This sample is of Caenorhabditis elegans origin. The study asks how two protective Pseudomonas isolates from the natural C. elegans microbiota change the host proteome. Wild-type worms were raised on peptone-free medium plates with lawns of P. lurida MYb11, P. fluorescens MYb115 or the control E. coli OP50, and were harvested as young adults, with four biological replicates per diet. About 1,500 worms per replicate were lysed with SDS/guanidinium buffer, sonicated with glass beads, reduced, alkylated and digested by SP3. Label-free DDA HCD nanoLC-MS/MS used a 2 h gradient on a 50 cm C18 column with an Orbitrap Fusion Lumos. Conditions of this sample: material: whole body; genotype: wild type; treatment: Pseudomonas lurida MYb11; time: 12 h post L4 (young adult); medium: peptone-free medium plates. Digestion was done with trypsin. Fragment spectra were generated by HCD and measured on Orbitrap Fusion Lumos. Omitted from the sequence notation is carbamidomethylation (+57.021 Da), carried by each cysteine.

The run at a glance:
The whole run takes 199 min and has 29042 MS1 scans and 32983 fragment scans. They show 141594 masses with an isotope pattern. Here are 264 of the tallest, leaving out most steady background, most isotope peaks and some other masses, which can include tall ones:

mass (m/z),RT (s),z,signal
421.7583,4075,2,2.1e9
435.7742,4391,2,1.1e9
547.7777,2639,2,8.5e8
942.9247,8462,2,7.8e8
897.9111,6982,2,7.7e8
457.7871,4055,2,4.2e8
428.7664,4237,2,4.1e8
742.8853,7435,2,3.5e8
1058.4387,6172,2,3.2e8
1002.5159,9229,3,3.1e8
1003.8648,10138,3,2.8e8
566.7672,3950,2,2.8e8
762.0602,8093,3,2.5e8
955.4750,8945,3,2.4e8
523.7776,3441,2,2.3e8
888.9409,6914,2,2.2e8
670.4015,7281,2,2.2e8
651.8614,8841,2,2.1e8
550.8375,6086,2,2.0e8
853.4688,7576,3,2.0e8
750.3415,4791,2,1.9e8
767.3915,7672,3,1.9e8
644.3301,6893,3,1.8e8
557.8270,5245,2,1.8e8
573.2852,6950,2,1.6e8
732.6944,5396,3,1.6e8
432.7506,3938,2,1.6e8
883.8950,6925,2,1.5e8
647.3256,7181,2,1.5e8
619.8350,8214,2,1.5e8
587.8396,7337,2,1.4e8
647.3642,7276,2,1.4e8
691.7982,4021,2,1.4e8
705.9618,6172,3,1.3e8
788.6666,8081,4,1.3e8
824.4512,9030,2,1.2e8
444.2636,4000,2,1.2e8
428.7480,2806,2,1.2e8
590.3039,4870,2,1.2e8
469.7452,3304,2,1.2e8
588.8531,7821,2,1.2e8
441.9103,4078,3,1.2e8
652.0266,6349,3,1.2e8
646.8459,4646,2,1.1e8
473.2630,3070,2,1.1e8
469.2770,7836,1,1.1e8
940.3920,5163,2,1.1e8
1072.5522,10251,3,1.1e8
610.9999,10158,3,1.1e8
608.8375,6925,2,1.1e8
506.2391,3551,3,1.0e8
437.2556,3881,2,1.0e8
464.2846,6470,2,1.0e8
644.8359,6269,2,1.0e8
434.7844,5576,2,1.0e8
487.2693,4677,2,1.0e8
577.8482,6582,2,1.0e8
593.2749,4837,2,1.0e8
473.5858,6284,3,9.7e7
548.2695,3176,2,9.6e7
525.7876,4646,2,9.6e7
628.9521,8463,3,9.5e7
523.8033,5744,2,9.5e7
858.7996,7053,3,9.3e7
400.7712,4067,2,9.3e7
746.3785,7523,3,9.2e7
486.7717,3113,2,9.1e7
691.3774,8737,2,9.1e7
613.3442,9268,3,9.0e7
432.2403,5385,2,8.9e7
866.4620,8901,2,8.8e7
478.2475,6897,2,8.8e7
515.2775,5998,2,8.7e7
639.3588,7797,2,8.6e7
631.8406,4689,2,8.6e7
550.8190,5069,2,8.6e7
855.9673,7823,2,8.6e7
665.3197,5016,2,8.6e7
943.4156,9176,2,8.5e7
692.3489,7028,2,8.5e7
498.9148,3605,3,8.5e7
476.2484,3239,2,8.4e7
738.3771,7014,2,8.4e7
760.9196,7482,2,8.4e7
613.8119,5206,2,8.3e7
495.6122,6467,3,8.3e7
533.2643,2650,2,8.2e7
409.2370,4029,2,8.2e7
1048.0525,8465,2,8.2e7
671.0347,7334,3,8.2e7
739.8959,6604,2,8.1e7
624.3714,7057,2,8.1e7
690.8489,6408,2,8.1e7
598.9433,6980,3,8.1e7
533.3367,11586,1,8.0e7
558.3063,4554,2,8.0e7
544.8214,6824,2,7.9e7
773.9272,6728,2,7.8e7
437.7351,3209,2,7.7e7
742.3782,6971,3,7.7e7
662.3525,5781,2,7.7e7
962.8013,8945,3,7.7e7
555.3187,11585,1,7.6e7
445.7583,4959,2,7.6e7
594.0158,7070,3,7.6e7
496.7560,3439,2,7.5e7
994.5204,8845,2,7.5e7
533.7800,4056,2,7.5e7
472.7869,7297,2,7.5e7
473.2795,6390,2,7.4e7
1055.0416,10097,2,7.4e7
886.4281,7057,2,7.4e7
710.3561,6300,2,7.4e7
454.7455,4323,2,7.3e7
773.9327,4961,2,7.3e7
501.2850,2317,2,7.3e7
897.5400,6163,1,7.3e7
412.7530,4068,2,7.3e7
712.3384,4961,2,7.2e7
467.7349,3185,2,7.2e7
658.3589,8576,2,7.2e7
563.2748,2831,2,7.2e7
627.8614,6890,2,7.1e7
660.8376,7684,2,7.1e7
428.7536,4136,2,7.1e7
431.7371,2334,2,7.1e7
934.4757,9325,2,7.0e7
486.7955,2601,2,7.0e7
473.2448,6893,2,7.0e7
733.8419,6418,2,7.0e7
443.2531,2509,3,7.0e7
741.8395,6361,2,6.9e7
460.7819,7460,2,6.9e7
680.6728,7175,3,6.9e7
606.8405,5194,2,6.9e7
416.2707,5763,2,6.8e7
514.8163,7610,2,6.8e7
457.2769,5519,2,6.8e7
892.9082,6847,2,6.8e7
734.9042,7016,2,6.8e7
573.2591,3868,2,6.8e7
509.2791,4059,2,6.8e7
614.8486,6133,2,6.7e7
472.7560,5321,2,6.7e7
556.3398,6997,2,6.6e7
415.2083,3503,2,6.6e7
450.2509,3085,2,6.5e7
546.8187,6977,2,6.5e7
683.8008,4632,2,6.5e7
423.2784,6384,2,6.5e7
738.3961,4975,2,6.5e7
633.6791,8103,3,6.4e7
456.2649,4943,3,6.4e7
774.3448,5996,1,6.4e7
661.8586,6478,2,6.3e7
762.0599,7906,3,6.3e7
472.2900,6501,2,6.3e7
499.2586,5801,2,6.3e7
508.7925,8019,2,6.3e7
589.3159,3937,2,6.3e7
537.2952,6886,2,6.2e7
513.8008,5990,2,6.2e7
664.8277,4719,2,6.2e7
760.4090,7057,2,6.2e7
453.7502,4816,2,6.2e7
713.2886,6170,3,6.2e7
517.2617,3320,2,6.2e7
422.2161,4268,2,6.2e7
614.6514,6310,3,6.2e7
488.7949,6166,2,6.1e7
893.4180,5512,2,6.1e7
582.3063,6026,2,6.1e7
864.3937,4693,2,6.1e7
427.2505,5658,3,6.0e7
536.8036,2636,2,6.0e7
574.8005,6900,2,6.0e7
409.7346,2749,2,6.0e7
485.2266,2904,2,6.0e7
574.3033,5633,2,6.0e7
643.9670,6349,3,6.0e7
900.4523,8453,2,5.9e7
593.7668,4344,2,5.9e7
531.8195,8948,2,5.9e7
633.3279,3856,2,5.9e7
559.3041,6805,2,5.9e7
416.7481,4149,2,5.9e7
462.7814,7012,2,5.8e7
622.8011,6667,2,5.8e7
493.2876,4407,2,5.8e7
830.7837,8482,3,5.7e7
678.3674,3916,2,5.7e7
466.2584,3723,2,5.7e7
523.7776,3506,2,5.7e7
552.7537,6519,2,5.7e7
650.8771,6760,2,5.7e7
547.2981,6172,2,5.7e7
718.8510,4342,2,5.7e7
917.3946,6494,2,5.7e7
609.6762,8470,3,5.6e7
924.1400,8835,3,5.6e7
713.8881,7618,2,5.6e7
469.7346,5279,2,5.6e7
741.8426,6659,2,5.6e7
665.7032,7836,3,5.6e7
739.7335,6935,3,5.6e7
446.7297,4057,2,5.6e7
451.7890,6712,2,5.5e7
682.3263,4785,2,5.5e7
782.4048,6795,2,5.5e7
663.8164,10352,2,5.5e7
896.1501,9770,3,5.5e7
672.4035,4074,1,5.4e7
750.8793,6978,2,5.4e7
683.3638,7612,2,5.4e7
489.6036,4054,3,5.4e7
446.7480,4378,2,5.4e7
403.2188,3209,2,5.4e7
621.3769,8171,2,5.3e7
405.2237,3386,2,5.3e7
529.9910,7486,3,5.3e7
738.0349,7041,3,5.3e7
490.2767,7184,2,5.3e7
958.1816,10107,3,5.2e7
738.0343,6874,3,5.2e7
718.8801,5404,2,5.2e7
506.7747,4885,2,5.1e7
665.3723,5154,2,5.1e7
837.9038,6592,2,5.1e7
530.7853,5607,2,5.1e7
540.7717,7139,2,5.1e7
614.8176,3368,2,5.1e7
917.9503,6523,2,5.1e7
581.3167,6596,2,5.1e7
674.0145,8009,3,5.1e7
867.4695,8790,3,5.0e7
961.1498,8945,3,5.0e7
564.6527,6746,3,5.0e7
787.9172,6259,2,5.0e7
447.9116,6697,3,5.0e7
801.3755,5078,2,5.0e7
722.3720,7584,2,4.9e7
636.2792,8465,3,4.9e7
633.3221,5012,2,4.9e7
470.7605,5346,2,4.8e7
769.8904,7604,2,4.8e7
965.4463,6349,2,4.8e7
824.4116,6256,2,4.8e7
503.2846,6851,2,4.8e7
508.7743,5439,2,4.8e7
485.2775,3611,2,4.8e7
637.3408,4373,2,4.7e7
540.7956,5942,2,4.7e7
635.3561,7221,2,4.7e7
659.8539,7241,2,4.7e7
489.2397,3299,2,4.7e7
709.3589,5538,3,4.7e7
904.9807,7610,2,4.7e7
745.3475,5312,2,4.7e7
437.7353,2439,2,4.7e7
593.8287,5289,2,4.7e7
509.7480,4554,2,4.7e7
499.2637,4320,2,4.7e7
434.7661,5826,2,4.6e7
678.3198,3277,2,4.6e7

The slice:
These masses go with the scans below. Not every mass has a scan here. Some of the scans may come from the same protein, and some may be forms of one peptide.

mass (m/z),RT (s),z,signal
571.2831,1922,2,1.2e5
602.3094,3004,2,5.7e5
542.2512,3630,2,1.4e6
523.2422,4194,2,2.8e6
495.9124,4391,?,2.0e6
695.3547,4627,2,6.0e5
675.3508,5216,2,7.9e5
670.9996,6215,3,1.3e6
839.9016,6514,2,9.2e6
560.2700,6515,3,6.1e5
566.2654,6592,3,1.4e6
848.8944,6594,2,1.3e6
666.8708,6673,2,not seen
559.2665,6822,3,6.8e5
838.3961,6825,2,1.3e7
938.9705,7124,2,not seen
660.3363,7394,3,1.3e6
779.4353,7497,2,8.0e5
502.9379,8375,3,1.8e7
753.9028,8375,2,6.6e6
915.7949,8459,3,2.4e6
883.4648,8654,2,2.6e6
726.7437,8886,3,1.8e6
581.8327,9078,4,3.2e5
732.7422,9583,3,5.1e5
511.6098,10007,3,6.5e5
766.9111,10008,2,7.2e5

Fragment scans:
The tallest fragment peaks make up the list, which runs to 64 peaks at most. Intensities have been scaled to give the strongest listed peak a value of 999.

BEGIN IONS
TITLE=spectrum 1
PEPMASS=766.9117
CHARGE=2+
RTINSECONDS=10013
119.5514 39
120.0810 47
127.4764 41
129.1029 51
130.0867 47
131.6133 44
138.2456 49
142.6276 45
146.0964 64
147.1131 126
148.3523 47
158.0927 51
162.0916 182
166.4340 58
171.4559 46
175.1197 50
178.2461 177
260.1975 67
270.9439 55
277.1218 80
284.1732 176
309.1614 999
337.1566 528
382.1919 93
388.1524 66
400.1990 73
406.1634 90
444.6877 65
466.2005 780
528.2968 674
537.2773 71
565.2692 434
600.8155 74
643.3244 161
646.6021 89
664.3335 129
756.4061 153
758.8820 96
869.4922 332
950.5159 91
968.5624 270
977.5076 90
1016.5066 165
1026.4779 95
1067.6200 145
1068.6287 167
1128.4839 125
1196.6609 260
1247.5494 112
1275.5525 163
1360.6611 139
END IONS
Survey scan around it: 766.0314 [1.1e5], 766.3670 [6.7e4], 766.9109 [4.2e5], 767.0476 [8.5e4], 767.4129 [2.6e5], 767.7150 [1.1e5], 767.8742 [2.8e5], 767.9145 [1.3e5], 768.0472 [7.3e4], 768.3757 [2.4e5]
What each peak is:
- imm F, 120.0810
- y1-H2O, 129.1029
- y1-NH3, 130.0867
- a1, 146.0964
- y1, 147.1131
- y2, 284.1732
- a2, 309.1614
- b2, 337.1566
- internal PFH, 382.1919
- b3, 466.2005
- y4, 528.2968
- a4, 537.2773
- b4, 565.2692
- y5, 643.3244
- b5, 664.3335
- y6, 756.4061
- y7, 869.4922
- y8, 968.5624
- y9, 1067.6200
- y9 M+1, 1068.6287
- y10, 1196.6609
Proposed peptides:
1. [Delta:H(2)C(2)]-FYEVVLIDPFHK, 0.90
From: Large ribosomal subunit protein eL15 (rpl-15, P91374)

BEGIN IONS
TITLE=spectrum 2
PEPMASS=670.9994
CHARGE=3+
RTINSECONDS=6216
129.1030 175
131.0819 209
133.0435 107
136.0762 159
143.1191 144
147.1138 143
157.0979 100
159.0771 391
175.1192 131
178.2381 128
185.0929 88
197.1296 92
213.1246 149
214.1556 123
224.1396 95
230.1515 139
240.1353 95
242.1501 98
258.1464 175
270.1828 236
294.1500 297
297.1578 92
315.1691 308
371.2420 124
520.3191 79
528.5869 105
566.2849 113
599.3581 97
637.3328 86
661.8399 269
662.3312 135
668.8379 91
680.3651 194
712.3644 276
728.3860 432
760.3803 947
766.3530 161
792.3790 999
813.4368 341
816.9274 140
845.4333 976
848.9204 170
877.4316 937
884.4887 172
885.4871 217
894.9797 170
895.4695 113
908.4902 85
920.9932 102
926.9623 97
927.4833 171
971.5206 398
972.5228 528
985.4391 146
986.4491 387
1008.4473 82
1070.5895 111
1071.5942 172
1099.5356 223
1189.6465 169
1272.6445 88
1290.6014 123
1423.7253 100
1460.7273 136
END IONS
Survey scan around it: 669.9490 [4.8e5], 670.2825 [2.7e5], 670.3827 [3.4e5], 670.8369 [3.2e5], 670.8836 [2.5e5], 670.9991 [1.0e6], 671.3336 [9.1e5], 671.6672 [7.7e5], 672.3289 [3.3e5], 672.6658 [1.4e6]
What each peak is:
- y1-H2O, 129.1030
- a2, 131.0819
- imm C(cam), 133.0435
- y1, 147.1138
- b2, 159.0771
- a3, 230.1515
- b3-H2O, 240.1353
- b3, 258.1464
- internal VGI, 270.1828
- y2, 294.1500
- b4-H2O, 297.1578
- b4, 315.1691
- y4, 520.3191
- y12-CH4SO++, 680.3651
- y12++, 712.3644
- y13-CH4SO++, 760.3803
- y13++, 792.3790
- y14-CH4SO++, 816.9274
- y15-CH4SO++, 845.4333
- y14++, 848.9204
- y15++, 877.4316
- y7-NH3, 885.4871
- y16++, 926.9623
- y10, 1189.6465
- y12, 1423.7253
Proposed peptides:
1. SAVGICSM[Oxidation]GVMRPELIM[Oxidation]K, 0.95
From: V-type proton ATPase 16 kDa proteolipid subunit c 2 (vha-2, C0HLB3)

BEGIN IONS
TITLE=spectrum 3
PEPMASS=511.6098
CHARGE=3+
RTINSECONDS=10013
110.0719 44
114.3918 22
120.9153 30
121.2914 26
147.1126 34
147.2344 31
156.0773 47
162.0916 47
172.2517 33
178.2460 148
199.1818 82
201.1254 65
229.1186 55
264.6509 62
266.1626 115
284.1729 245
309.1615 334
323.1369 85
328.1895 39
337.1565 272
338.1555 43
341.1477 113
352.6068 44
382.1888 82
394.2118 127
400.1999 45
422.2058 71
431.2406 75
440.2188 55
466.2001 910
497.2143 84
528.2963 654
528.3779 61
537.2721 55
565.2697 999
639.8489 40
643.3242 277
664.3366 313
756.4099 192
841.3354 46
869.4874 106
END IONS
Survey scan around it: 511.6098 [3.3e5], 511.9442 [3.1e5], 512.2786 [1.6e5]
Same neutral mass as scan 1, in a different charge state and at about the same time. The peaks in common include that scan's b4, b5, y1, y2, y4, y5, y6 and y7.
What each peak is:
- imm H, 110.0719
- y1, 147.1126
- internal EV-CO, 201.1254
- internal EV, 229.1186
- y4++, 264.6509
- y2-H2O, 266.1626
- y2, 284.1729
- a2, 309.1615
- internal EVV, 328.1895
- b2, 337.1565
- internal PFH, 382.1888
- y3, 431.2406
- b3, 466.2001
- internal DPFH, 497.2143
- y4, 528.2963
- a4, 537.2721
- b4, 565.2697
- y5, 643.3242
- b5, 664.3366
- y6, 756.4099
- y7, 869.4874
Proposed peptides:
1. [Delta:H(2)C(2)]-FYEVVLIDPFHK, 0.90
From: Large ribosomal subunit protein eL15 (rpl-15, P91374)

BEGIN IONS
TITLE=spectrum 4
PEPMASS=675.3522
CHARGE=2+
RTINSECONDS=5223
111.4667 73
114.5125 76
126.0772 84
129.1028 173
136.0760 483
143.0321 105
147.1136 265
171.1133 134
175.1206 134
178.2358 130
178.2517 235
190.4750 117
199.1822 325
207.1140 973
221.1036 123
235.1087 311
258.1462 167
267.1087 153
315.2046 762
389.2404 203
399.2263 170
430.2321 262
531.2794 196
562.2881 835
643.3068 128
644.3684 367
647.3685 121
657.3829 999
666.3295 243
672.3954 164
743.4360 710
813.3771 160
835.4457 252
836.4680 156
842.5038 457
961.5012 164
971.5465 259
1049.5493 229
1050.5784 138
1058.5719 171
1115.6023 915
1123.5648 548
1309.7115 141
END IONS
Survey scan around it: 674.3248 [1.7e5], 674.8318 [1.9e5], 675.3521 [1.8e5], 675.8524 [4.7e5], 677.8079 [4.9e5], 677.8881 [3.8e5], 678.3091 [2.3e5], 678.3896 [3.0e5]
What each peak is:
- y1-H2O, 129.1028
- imm Y, 136.0760
- y1, 147.1136
- a2, 207.1140
- b2, 235.1087
- y3, 315.2046
- y4, 430.2321
- y5, 531.2794
- y6, 644.3684
- y7, 743.4360
- y8, 842.5038
- y9, 971.5465
- y10, 1058.5719
- y11, 1115.6023
Proposed peptides:
1. AYGSEVVLTDPAK, 0.99
From: Cysteine synthase 1 (cysl-1, Q93244)

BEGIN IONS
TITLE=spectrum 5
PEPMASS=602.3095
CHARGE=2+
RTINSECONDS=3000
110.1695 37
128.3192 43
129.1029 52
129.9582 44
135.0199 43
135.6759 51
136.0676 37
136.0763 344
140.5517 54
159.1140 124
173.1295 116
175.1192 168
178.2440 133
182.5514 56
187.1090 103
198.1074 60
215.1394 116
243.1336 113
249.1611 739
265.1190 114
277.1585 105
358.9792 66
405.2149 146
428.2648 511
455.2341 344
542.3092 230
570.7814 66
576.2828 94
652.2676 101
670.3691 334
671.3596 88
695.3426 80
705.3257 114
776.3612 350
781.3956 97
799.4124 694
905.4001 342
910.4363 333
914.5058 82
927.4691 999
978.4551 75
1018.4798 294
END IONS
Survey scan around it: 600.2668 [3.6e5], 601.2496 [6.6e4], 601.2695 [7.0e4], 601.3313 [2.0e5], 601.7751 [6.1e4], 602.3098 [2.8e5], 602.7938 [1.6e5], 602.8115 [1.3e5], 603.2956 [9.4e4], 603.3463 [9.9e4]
What each peak is:
- imm Y, 136.0763
- y1, 175.1192
- a2, 249.1611
- b2, 277.1585
- b3, 405.2149
- y4, 428.2648
- y8-H2O++, 455.2341
- y5, 542.3092
- y6, 670.3691
- b6, 776.3612
- y7-H2O, 781.3956
- y7, 799.4124
- y8-NH3, 910.4363
- y8, 927.4691
Proposed peptides:
1. YLQEQNPGVR, 0.99
From: Cysteine synthase 1 (cysl-1, Q93244)

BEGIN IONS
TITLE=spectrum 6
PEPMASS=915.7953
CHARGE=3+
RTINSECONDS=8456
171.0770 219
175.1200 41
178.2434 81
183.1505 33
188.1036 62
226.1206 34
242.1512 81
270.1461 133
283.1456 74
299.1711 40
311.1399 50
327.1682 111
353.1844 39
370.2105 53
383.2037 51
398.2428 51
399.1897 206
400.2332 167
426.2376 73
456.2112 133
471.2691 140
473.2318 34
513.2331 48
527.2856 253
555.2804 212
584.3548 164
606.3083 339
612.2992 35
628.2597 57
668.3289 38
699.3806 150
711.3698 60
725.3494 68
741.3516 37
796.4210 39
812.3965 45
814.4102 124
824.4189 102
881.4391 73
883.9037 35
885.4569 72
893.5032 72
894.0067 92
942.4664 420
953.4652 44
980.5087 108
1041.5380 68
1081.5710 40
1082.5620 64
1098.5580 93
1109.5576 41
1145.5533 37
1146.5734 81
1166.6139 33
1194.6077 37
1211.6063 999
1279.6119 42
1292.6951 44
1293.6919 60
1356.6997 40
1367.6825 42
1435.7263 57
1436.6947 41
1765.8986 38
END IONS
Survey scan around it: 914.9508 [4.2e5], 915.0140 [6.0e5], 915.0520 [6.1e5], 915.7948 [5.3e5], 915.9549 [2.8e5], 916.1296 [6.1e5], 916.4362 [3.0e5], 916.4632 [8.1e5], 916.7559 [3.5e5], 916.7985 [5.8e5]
What each peak is:
- internal P[Oxidation]G, 171.0770
- y1, 175.1200
- internal PQ, 226.1206
- a3, 242.1512
- b3, 270.1461
- a4, 299.1711
- b4, 327.1682
- y3-NH3, 383.2037
- a5, 398.2428
- internal P[Oxidation]GLD, 399.1897
- y3, 400.2332
- b5, 426.2376
- internal P[Oxidation]GLDG, 456.2112
- y4, 471.2691
- internal P[Oxidation]GVGAD, 513.2331
- internal P[Oxidation]GLDGV, 555.2804
- y5, 584.3548
- y12++, 606.3083
- y6, 699.3806
- a9, 796.4210
- y7, 814.4102
- b9, 824.4189
- b10, 881.4391
- y9, 942.4664
- b11, 980.5087
- y10, 1041.5380
- y11, 1098.5580
- y12, 1211.6063
- b16, 1435.7263
Proposed peptides:
1. GVP[Oxidation]GVP[Oxidation]GLDGVP[Oxidation]GLDGVP[Oxidation]GVGADDIAPQR, 0.70
2. anything else, 0.30
From: Cuticle collagen sqt-1 (sqt-1, P12114), if the peptide is right

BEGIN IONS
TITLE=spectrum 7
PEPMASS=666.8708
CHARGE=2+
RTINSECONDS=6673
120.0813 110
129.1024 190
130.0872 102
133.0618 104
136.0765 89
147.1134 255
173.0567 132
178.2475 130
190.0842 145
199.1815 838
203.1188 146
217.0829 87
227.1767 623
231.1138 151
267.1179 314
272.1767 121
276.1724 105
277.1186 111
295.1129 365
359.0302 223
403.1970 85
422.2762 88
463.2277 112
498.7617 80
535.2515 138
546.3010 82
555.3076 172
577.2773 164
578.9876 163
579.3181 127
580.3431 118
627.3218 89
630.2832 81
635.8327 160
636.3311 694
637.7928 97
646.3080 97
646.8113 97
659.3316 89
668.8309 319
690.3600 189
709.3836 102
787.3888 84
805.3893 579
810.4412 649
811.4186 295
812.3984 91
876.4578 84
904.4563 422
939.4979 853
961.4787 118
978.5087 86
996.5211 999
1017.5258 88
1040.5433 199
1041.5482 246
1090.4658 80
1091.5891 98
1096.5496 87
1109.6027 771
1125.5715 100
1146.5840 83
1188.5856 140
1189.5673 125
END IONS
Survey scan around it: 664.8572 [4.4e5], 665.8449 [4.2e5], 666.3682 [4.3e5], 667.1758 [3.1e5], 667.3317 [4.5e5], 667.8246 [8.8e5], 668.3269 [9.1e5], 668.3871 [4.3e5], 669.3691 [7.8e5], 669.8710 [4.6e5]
What each peak is: no ion series assigned
Proposed peptides: unknown

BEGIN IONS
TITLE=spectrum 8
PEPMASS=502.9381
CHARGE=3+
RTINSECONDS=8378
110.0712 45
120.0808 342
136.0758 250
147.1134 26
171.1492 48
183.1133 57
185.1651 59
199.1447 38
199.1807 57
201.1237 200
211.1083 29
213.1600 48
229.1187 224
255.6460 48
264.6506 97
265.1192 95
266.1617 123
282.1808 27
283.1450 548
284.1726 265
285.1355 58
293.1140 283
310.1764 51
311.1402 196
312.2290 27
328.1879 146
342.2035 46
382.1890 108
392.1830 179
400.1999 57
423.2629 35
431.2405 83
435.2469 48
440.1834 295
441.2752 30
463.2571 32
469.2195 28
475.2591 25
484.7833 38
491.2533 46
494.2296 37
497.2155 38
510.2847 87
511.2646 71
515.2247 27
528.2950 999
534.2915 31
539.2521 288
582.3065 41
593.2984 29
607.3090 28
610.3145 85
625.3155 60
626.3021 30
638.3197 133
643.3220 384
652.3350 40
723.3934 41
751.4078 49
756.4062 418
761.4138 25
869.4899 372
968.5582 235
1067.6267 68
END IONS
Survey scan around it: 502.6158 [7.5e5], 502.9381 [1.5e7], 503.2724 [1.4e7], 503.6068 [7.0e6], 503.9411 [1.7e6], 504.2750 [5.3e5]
Relative to scan 3, this peptide measures about 26.02 Da lighter. Shared peaks include scan 3's y1, y2, y3, y4, y4++, y5, y6 and y7. Moved by the same mass: scan 3's b2 to 311.1402, b3 to 440.1834, b4 to 539.2521, b5 to 638.3197.
What each peak is:
- imm H, 110.0712
- imm F, 120.0808
- imm Y, 136.0758
- y1, 147.1134
- internal VV-CO, 171.1492
- internal VL-CO, 185.1651
- internal VV, 199.1447
- internal EV-CO, 201.1237
- internal EV-H2O, 211.1083
- internal VL, 213.1600
- internal EV, 229.1187
- y4++, 264.6506
- internal YE-CO, 265.1192
- y2-H2O, 266.1617
- a2, 283.1450
- y2, 284.1726
- internal FH, 285.1355
- internal YE, 293.1140
- internal EVV-H2O, 310.1764
- b2, 311.1402
- internal VVL, 312.2290
- internal EVV, 328.1879
- internal LID, 342.2035
- internal PFH, 382.1890
- internal YEV, 392.1830
- y3, 431.2405
- y7++, 435.2469
- b3, 440.1834
- internal EVVL, 441.2752
- y8++, 484.7833
- internal YEVV, 491.2533
- internal DPFH, 497.2155
- y4-H2O, 510.2847
- y4-NH3, 511.2646
- y4, 528.2950
- b4, 539.2521
- y5-H2O, 625.3155
- b5, 638.3197
- y5, 643.3220
- b6, 751.4078
- y6, 756.4062
- y7, 869.4899
- y8, 968.5582
- y9, 1067.6267
Proposed peptides:
1. FYEVVLIDPFHK, 0.99
From: Large ribosomal subunit protein eL15 (rpl-15, P91374)

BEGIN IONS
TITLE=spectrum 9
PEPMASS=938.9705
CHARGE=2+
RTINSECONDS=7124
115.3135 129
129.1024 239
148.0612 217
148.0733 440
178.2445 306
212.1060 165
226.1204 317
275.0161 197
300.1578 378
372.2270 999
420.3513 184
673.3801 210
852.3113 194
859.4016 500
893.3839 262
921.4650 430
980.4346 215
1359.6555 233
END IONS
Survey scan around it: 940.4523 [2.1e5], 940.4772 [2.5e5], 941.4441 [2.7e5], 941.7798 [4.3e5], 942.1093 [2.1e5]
What each peak is:
- y1-H2O, 129.1024
- b3, 300.1578
- y3, 372.2270
- y6, 673.3801
Proposed peptides:
1. LADYTYSNYLTSIPQK, 0.60
2. anything else, 0.40
From: CUB-like domain-containing protein (CELE_ZK896.5, Q9XUA8), if the peptide is right

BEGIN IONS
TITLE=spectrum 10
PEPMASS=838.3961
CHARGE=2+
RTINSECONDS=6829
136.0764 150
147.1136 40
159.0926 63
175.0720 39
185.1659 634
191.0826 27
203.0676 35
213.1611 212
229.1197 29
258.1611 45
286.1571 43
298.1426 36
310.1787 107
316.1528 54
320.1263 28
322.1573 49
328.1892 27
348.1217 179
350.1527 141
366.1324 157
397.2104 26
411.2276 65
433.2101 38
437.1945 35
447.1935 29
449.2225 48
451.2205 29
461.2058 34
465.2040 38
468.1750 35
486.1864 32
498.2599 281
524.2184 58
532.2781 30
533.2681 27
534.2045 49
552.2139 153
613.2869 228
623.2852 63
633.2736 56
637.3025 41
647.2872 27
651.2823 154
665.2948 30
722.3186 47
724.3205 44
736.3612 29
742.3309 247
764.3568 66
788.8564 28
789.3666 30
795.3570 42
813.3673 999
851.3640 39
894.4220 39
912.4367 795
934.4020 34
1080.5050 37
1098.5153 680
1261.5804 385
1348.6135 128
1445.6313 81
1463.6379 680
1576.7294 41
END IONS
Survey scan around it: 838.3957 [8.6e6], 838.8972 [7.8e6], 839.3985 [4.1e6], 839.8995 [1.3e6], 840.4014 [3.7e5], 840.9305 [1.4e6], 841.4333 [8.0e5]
What each peak is:
- imm Y, 136.0764
- y1, 147.1136
- imm W, 159.0926
- internal N[Deamidated]S-CO, 175.0720
- a2, 185.1659
- internal N[Deamidated]S, 203.0676
- b2, 213.1611
- internal LN[Deamidated], 229.1197
- internal WV-CO, 258.1611
- internal WV, 286.1571
- internal LN[Deamidated]S-H2O, 298.1426
- y2, 310.1787
- internal LN[Deamidated]S, 316.1528
- internal YW-CO, 322.1573
- b3, 328.1892
- internal N[Deamidated]SY-H2O, 348.1217
- internal YW, 350.1527
- internal N[Deamidated]SY, 366.1324
- b4-H2O, 397.2104
- y3, 411.2276
- internal YWV, 449.2225
- y4, 498.2599
- internal N[Deamidated]SYW, 552.2139
- y5, 613.2869
- y6-H2O, 724.3205
- y6, 742.3309
- y7-H2O, 795.3570
- y7, 813.3673
- y8-H2O, 894.4220
- y8, 912.4367
- y9-H2O, 1080.5050
- y9, 1098.5153
- y10, 1261.5804
- y11, 1348.6135
- y12-H2O, 1445.6313
- y12, 1463.6379
- y13, 1576.7294
Proposed peptides:
1. VLN[Deamidated]SYWVAEDSTYK, 0.99
From: Large ribosomal subunit protein eL15 (rpl-15, P91374)

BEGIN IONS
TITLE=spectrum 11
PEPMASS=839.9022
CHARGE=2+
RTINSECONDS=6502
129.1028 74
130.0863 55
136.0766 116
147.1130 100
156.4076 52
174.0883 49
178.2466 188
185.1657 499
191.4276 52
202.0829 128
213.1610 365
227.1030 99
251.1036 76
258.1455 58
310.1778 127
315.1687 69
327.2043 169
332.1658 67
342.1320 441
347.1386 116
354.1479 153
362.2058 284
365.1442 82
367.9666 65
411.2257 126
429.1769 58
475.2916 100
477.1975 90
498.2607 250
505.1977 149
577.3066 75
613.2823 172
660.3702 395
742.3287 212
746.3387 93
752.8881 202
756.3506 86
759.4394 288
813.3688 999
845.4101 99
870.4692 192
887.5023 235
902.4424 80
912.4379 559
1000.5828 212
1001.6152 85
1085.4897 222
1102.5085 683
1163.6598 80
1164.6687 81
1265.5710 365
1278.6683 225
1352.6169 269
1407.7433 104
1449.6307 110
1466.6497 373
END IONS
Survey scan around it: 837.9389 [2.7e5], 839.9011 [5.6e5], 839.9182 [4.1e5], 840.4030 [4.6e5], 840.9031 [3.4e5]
Against scan 10, this peptide measures about 3.01 Da heavier. Recurring here: that scan's y1, y2, y3, y4, y5, y6, y7 and y8. Shifted by that mass: that scan's y12 to 1466.6497.
What each peak is:
- y1-H2O, 129.1028
- y1-NH3, 130.0863
- imm Y, 136.0766
- y1, 147.1130
- internal NS-CO, 174.0883
- a2, 185.1657
- internal NS, 202.0829
- b2, 213.1610
- internal SY, 251.1036
- y2, 310.1778
- internal LNS, 315.1687
- b3, 327.2043
- internal NSY-H2O, 347.1386
- internal YW[Trp->Kynurenin], 354.1479
- internal NSY, 365.1442
- y3, 411.2257
- y4, 498.2607
- b5, 577.3066
- y5, 613.2823
- y6, 742.3287
- y7, 813.3688
- y8, 912.4379
- y9-NH3, 1085.4897
- y9, 1102.5085
- y10, 1265.5710
- y11, 1352.6169
- y12-NH3, 1449.6307
- y12, 1466.6497
Proposed peptides:
1. VLNSYW[Trp->Kynurenin]VAEDSTYK, 0.90
From: Large ribosomal subunit protein eL15 (rpl-15, P91374)

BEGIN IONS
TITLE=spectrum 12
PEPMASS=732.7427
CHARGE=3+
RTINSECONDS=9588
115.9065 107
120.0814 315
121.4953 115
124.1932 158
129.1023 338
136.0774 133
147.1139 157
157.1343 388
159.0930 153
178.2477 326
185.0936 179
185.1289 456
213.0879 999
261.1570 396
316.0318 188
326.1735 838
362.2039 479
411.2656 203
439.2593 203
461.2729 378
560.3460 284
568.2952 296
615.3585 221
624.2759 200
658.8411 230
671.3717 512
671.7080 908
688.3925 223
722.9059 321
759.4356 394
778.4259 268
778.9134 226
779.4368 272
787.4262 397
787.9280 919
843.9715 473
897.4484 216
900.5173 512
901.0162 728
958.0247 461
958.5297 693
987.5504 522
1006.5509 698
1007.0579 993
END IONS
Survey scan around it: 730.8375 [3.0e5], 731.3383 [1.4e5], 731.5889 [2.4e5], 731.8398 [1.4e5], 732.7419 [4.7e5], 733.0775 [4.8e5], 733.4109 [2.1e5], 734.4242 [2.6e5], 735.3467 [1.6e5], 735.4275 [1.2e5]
What each peak is:
- y1-H2O, 129.1023
- y1, 147.1139
- a2, 157.1343
- internal PD-CO, 185.0936
- b2, 185.1289
- internal PD, 213.0879
- y2, 261.1570
- internal PDL, 326.1735
- y3, 362.2039
- internal PDLI, 439.2593
- y4, 461.2729
- y5, 560.3460
- internal PDLIE, 568.2952
- y6-NH3, 671.3717
- y13++, 722.9059
- y7, 759.4356
- y14-H2O++, 778.4259
- y14-NH3++, 778.9134
- y14++, 787.4262
- y15++, 843.9715
- y16++, 900.5173
- y16++ M+1, 901.0162
- y17++, 958.0247
- y17++ M+1, 958.5297
- y9, 987.5504
- y18++, 1006.5509
- y18++ M+1, 1007.0579
Proposed peptides:
1. IAPDLIESELKDIAQVVTNK, 0.99
From: Dihydroorotate dehydrogenase (quinone), mitochondrial (dhod-1, O01815)

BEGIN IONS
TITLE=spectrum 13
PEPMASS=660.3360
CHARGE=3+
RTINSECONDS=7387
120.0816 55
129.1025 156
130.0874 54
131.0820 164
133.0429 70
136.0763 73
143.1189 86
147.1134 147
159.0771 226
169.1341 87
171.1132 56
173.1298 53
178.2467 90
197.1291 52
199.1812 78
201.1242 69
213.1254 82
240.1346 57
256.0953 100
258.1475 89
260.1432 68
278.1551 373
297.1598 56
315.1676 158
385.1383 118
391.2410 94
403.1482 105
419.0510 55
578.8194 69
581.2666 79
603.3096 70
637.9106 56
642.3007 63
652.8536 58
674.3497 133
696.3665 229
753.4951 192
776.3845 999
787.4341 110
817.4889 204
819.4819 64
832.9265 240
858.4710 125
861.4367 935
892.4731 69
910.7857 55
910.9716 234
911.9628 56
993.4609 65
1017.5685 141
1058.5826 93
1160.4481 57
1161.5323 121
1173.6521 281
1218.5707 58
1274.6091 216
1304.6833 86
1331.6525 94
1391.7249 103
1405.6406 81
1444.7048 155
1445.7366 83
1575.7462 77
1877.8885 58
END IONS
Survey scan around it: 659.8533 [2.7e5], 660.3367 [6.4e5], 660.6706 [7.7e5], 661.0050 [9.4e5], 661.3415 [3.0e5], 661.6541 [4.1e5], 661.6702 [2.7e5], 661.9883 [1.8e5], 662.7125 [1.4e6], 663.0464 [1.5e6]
Relative to scan 2, the neutral mass is about 31.99 Da lighter. The peaks in common include that scan's b2, b3, b4 and y1. Shifted by that mass, divided by the ion's charge: that scan's y12 to 1391.7249, y12++ to 696.3665, y13++ to 776.3845, y14++ to 832.9265, y15++ to 861.4367.
What each peak is:
- y1-H2O, 129.1025
- y1-NH3, 130.0874
- a2, 131.0820
- imm C(cam), 133.0429
- internal AV-CO, 143.1189
- y1, 147.1134
- b2, 159.0771
- internal AV, 171.1132
- b3-H2O, 240.1346
- b3, 258.1475
- y2-H2O, 260.1432
- y2, 278.1551
- b4-H2O, 297.1598
- b4, 315.1676
- y3, 391.2410
- y10-NH3++, 578.8194
- y11++, 652.8536
- y12++, 696.3665
- y13++, 776.3845
- y14++, 832.9265
- y15++, 861.4367
- y16++, 910.9716
- y8, 1017.5685
- y10, 1173.6521
- y11, 1304.6833
- y12, 1391.7249
Proposed peptides:
1. SAVGICSMGVMRPELIMK, 0.99
From: V-type proton ATPase 16 kDa proteolipid subunit c 2 (vha-2, C0HLB3)

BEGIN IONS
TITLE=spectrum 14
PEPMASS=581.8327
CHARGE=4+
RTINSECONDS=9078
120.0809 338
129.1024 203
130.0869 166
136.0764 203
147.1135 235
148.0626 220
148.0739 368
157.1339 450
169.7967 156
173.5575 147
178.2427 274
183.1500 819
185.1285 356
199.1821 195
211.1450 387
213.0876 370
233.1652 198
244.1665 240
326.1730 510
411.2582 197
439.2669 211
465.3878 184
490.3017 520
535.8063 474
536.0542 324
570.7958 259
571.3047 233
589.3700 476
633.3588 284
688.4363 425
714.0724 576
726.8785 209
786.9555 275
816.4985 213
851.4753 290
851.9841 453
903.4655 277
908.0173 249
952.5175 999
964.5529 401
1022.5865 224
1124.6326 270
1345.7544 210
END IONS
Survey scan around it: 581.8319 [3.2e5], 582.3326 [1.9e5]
Relative to scan 12, this peptide measures about 128.10 Da heavier. The peaks in common include scan 12's b2 and y1. Moved by the same mass, divided by the ion's charge: scan 12's y3 to 490.3017 (y4 here), y4 to 589.3700 (y5 here), y5 to 688.4363 (y6 here), y13++ to 786.9555 (y14++ here), y14++ to 851.4753 (y15++ here).
What each peak is:
- y1-H2O, 129.1024
- y1-NH3, 130.0869
- y1, 147.1135
- a2, 157.1339
- b2, 185.1285
- internal PDL, 326.1730
- y4, 490.3017
- y19++++, 535.8063
- y19++++ M+1, 536.0542
- y5, 589.3700
- y6, 688.4363
- y19+++, 714.0724
- y14++, 786.9555
- y7, 816.4985
- y15++, 851.4753
- y15++ M+1, 851.9841
- y16++, 908.0173
- y17++, 964.5529
Proposed peptides:
1. IAPDLIESELKDIAQVVTNKK, 0.99
From: Dihydroorotate dehydrogenase (quinone), mitochondrial (dhod-1, O01815)

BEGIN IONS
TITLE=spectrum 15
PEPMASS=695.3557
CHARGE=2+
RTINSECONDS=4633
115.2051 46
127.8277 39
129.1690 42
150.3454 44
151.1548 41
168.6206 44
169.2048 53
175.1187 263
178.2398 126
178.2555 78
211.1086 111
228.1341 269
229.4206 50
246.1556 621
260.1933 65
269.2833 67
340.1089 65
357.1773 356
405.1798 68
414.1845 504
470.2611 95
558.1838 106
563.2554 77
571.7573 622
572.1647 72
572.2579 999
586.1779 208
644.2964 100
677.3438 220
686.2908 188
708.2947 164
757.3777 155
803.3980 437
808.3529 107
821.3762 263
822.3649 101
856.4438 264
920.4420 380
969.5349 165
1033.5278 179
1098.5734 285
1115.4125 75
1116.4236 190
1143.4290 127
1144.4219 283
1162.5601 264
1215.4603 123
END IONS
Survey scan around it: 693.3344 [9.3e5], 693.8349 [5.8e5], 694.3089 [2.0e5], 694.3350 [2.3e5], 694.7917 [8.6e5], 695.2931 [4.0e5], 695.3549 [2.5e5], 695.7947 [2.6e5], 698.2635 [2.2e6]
What each peak is:
- y1, 175.1187
- b2-NH3, 211.1086
- b2, 228.1341
- b3, 357.1773
- b4, 470.2611
- y5-CH4SO, 644.2964
- y5, 708.2947
- y6-CH4SO, 757.3777
- y6, 821.3762
- y7-CH4SO, 856.4438
- y7, 920.4420
- y8-CH4SO, 969.5349
- y8, 1033.5278
- y9-CH4SO, 1098.5734
- y9, 1162.5601
Proposed peptides:
1. VQEIVLEM[Oxidation]QER, 0.99
From: Tryptophan--tRNA ligase, cytoplasmic (wars-1, G5EDY2)

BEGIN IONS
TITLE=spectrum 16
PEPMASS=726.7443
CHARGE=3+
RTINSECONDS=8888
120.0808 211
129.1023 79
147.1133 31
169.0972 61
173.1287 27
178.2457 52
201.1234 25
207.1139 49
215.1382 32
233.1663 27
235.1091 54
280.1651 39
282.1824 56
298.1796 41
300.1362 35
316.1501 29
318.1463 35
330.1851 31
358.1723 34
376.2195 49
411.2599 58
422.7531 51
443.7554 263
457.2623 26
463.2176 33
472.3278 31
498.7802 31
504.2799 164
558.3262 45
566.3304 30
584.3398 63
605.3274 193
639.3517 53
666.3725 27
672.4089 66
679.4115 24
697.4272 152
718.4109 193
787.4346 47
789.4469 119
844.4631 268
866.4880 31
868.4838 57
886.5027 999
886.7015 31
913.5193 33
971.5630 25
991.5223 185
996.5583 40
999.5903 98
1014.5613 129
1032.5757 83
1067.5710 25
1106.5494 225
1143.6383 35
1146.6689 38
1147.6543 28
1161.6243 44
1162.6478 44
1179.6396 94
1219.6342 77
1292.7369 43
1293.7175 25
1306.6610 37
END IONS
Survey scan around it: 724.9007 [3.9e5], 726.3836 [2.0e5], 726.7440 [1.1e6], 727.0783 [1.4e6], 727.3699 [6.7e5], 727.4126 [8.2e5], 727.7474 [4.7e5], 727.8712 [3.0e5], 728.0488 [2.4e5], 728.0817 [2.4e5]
What each peak is:
- imm F, 120.0808
- y1-H2O, 129.1023
- y1, 147.1133
- internal PA, 169.0972
- internal SL-CO, 173.1287
- internal SL, 201.1234
- internal FS-CO, 207.1139
- internal LT, 215.1382
- internal FS, 235.1091
- internal PSL-H2O, 280.1651
- internal LPA, 282.1824
- internal PSL, 298.1796
- internal TGAQ, 358.1723
- y3, 376.2195
- internal PSLI, 411.2599
- b8++, 422.7531
- y9++, 443.7554
- b9-H2O++, 457.2623
- y5, 504.2799
- b6-H2O, 566.3304
- b6, 584.3398
- y6, 605.3274
- b7-H2O, 679.4115
- b7, 697.4272
- y7, 718.4109
- y8, 789.4469
- b17++, 866.4880
- y9-H2O, 868.4838
- y9, 886.5027
- b9-H2O, 913.5193
- y10, 999.5903
- b10-H2O, 1014.5613
- b10, 1032.5757
- y11, 1146.6689
- b11-H2O, 1161.6243
- b11, 1179.6396
- b12, 1292.7369
Proposed peptides:
1. ASKPSLIFSTFLPALTGAQTK, 0.99
From: Tryptophan--tRNA ligase, cytoplasmic (wars-1, G5EDY2)

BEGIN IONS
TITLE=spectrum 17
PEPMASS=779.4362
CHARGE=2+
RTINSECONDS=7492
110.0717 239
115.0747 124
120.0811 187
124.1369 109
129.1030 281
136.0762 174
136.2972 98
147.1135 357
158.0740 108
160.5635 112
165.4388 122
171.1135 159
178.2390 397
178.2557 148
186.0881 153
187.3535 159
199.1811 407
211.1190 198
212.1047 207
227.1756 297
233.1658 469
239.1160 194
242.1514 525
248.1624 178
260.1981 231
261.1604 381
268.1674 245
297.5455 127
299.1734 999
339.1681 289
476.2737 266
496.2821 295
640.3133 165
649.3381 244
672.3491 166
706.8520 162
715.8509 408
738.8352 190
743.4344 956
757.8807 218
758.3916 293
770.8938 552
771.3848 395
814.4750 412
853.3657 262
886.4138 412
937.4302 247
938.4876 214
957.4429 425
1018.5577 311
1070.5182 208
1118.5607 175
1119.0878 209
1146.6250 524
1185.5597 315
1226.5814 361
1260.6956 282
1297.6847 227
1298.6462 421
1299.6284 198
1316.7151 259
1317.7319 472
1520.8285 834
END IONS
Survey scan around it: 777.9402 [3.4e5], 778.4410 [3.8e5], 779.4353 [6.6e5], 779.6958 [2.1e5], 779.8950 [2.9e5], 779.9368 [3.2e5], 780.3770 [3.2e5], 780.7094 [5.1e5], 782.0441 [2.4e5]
What each peak is:
- imm F, 120.0811
- y1-H2O, 129.1030
- y1, 147.1135
- internal GAG, 186.0881
- b2, 242.1514
- y2, 248.1624
- internal PAV, 268.1674
- b3, 299.1734
- y4, 476.2737
- internal PAVLD, 496.2821
- y7, 743.4344
- y8, 814.4750
- y10, 1018.5577
- y12, 1146.6250
- y14, 1316.7151
Proposed peptides:
1. IQGIGAGFAPAVLDTK, 0.99
From: Cysteine synthase 1 (cysl-1, Q93244)

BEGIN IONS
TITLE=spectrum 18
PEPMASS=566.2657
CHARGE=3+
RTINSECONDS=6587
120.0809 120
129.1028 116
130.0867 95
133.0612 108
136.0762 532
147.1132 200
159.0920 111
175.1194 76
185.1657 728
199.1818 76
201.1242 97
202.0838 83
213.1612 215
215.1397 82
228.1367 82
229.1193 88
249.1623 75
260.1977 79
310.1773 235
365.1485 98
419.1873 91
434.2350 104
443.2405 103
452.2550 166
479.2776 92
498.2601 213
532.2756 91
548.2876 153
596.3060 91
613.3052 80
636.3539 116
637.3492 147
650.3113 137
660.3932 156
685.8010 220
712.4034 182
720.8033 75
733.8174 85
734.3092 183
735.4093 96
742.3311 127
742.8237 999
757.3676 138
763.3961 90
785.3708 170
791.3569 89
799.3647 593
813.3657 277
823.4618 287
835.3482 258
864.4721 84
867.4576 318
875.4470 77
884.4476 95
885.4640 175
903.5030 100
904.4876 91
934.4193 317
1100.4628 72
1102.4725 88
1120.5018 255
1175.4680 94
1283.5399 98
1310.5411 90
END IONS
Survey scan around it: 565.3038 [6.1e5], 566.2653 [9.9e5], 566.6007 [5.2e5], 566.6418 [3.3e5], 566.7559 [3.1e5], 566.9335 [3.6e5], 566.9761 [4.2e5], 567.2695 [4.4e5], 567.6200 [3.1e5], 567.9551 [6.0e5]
Against scan 11, this peptide measures about 17.99 Da heavier. Recurring here: that scan's b2, y1, y2 and y4. Shifted by that mass: that scan's y9 to 1120.5018.
What each peak is:
- y1-H2O, 129.1028
- y1-NH3, 130.0867
- imm Y, 136.0762
- y1, 147.1132
- imm W, 159.0920
- a2, 185.1657
- internal NS, 202.0838
- b2, 213.1612
- internal LN, 228.1367
- y2, 310.1773
- internal NSY, 365.1485
- y4, 498.2601
- y11++, 685.8010
- y12-H2O++, 733.8174
- y12-NH3++, 734.3092
- y12++, 742.8237
- y13++, 799.3647
- y7, 835.3482
- y8, 934.4193
- y9, 1120.5018
Proposed peptides:
1. VLNSYWVAEDSTYK with a sodium ion in place of a proton (+21.982 Da) (unlocalised), 0.90
From: Large ribosomal subunit protein eL15 (rpl-15, P91374)

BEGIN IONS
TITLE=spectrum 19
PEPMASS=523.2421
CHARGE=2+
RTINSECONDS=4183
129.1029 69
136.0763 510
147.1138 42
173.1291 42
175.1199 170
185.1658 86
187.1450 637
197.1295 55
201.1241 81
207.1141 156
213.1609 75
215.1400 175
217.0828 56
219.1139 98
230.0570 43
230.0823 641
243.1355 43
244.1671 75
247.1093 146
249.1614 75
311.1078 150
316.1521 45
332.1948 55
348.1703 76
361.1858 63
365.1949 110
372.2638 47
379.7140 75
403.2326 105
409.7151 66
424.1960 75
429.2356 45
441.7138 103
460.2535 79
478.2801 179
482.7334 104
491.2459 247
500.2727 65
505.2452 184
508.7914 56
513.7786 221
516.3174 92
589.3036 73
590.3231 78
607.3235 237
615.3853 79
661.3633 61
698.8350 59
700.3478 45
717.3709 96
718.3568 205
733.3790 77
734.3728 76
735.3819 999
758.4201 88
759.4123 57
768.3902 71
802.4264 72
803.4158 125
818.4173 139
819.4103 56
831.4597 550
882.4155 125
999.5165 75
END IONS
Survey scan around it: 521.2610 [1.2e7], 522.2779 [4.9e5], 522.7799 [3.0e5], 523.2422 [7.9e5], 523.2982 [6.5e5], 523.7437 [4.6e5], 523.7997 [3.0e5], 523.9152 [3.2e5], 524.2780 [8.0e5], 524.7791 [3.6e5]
What each peak is:
- imm Y, 136.0763
- y1, 175.1199
- b2-CH4SO, 247.1093
- b2, 311.1078
- y2-NH3, 348.1703
- y2, 365.1949
- y6-CH4SO++, 409.7151
- y6++, 441.7138
- y3, 478.2801
- precursor-CH4SO++, 491.2459
- y4, 607.3235
- y5-H2O, 717.3709
- y5-NH3, 718.3568
- y5, 735.3819
- y6-CH4SO, 818.4173
- y6, 882.4155
Proposed peptides:
1. YM[Oxidation]QEIW[Trp->Kynurenin]R, 0.90
From: Large ribosomal subunit protein eL15 (rpl-15, P91374)

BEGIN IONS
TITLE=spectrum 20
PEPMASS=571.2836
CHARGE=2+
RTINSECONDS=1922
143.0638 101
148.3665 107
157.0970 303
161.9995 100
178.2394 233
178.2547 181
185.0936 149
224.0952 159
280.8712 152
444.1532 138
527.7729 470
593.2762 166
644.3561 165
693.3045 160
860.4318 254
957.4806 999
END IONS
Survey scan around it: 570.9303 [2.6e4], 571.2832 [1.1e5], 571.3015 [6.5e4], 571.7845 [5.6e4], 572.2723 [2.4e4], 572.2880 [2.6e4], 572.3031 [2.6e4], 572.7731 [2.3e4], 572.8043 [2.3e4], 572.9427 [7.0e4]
What each peak is:
- a2, 157.0970
- b2, 185.0936
- y10++, 527.7729
- y6, 644.3561
- y8, 860.4318
- y9, 957.4806
Proposed peptides:
1. SPPSEAVNANR, 0.90
From: Cuticle collagen sqt-1 (sqt-1, P12114)

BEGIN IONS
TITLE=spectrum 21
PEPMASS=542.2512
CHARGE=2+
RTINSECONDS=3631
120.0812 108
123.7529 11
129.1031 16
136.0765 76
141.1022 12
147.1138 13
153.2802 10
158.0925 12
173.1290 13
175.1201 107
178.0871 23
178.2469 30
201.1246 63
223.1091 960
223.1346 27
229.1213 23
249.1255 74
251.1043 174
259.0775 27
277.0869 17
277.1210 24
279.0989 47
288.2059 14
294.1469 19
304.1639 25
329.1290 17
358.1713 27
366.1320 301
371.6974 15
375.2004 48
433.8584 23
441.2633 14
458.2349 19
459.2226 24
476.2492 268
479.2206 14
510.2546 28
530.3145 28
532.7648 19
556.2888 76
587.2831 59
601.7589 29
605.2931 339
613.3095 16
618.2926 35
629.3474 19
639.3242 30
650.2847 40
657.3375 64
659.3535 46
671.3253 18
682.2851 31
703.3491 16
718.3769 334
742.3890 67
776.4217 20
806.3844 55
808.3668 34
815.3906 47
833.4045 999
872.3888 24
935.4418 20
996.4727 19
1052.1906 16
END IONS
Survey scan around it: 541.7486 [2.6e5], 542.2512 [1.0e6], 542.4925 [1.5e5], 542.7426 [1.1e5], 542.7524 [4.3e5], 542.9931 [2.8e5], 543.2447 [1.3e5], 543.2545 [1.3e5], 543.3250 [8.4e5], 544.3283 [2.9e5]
What each peak is:
- imm Y, 136.0765
- y1-NH3, 158.0925
- y1, 175.1201
- internal DL-CO, 201.1246
- a2, 223.1091
- internal DL, 229.1213
- b2, 251.1043
- internal YD, 279.0989
- y5-H2O++, 294.1469
- y2, 304.1639
- y3-NH3, 358.1713
- b3, 366.1320
- y3, 375.2004
- y4-H2O, 458.2349
- y4-NH3, 459.2226
- y4, 476.2492
- b4, 479.2206
- y5-H2O, 587.2831
- y5, 605.2931
- y6, 718.3769
- y7-H2O, 815.3906
- y7, 833.4045
- y8, 996.4727
Proposed peptides:
1. SYDLETAER, 0.99
From: V-type proton ATPase 16 kDa proteolipid subunit c 2 (vha-2, C0HLB3)

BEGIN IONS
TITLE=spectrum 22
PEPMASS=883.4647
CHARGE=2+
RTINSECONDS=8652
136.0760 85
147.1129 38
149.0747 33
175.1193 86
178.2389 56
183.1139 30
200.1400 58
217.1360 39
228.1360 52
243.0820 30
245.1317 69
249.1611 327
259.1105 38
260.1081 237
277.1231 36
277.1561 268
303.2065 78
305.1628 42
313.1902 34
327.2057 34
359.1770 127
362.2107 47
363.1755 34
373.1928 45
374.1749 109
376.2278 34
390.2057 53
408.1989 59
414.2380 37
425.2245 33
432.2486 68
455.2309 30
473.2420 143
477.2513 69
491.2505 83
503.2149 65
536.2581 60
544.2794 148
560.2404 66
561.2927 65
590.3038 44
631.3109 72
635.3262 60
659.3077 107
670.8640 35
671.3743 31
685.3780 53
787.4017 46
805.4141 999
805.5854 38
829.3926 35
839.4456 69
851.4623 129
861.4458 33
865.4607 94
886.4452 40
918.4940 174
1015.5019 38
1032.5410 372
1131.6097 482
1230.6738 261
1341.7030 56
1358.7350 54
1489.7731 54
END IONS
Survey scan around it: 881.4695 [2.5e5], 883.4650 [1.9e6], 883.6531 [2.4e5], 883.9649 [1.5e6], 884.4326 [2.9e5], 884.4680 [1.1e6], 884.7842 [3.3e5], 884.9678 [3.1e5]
What each peak is:
- imm Y, 136.0760
- y1, 147.1129
- internal QV-CO, 200.1400
- internal LM-CO, 217.1360
- internal QV, 228.1360
- internal LM, 245.1317
- a2, 249.1611
- internal MQ, 260.1081
- b2, 277.1561
- y3, 303.2065
- internal VVN, 313.1902
- internal QVV, 327.2057
- internal MQV, 359.1770
- internal LMQ, 373.1928
- internal PFE, 374.1749
- b3, 408.1989
- y4-H2O, 414.2380
- y4, 432.2486
- internal PFEE, 503.2149
- b4, 536.2581
- internal PFEEG, 560.2404
- y5, 561.2927
- b5, 635.3262
- internal PFEEGV, 659.3077
- y12-H2O++, 670.8640
- y7-H2O, 787.4017
- y7, 805.4141
- y8, 918.4940
- y9-NH3, 1015.5019
- y9, 1032.5410
- y10, 1131.6097
- y11, 1230.6738
- y12-NH3, 1341.7030
- y12, 1358.7350
- y13, 1489.7731
Proposed peptides:
1. YLMQVVNIPFEEGVK, 0.99
From: ATP synthase F(0) complex subunit e, mitochondrial (CELE_R04F11.2, Q21732)

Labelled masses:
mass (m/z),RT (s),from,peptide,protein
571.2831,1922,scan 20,SPPSEAVNANR,sqt-1
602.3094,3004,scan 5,YLQEQNPGVR,cysl-1
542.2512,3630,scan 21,SYDLETAER,vha-2
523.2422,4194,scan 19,YM[Oxidation]QEIW[Trp->Kynurenin]R,rpl-15
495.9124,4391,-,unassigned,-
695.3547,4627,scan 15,VQEIVLEM[Oxidation]QER,wars-1
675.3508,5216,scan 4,AYGSEVVLTDPAK,cysl-1
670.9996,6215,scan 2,SAVGICSM[Oxidation]GVMRPELIM[Oxidation]K,vha-2
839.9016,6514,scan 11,VLNSYW[Trp->Kynurenin]VAEDSTYK,rpl-15
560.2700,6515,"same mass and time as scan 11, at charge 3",VLNSYW[Trp->Kynurenin]VAEDSTYK,rpl-15
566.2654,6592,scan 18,"VLNSYWVAEDSTYK plus a sodium ion in place of a proton (+21.982 Da), site not determined",rpl-15
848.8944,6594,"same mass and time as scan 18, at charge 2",VLNSYWVAEDSTYK + a sodium ion in place of a proton (+21.982 Da) (site open),rpl-15
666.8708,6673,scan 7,unassigned,-
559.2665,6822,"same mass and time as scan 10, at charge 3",VLN[Deamidated]SYWVAEDSTYK,rpl-15
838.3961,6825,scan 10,VLN[Deamidated]SYWVAEDSTYK,rpl-15
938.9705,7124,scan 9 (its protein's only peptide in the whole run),LADYTYSNYLTSIPQK (uncertain),"CUB-like domain-containing protein (Q9XUA8), if the peptide is right (rests on one peptide)"
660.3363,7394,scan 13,SAVGICSMGVMRPELIMK,vha-2
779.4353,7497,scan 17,IQGIGAGFAPAVLDTK,cysl-1
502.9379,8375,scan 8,FYEVVLIDPFHK,rpl-15
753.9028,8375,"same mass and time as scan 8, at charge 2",FYEVVLIDPFHK,rpl-15
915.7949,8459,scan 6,GVP[Oxidation]GVP[Oxidation]GLDGVP[Oxidation]GLDGVP[Oxidation]GVGADDIAPQR (uncertain),"sqt-1, if the peptide is right"
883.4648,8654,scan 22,YLMQVVNIPFEEGVK,"ATP synthase F(0) complex subunit e, mitochondrial (Q21732)"
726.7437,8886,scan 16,ASKPSLIFSTFLPALTGAQTK,wars-1
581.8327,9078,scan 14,IAPDLIESELKDIAQVVTNKK,dhod-1
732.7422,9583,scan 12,IAPDLIESELKDIAQVVTNK,dhod-1
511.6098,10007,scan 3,[Delta:H(2)C(2)]-FYEVVLIDPFHK,rpl-15
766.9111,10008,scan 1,[Delta:H(2)C(2)]-FYEVVLIDPFHK,rpl-15

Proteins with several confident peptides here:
- Scans 1, 3, 8, 10, 11, 18 and 19: 3 peptides of Large ribosomal subunit protein eL15 (rpl-15, P91374). These scans cover residues 6-12 and 115-140 of its 204 residues.
- Scans 2, 13 and 21: 2 peptides of V-type proton ATPase 16 kDa proteolipid subunit c 2 (vha-2, C0HLB3). These scans cover residues 2-10 and 40-57 of its 161 residues.
- Scans 4, 5 and 17: 3 peptides of Cysteine synthase 1 (cysl-1, Q93244). These scans cover residues 113-125, 194-203 and 225-240 of its 341 residues.
- Scans 12 and 14: 2 peptides of Dihydroorotate dehydrogenase (quinone), mitochondrial (dhod-1, O01815). These scans cover residues 266-286 of its 411 residues.
- Scans 15 and 16: 2 peptides of Tryptophan--tRNA ligase, cytoplasmic (wars-1, G5EDY2). These scans cover residues 276-296 and 385-395 of its 417 residues.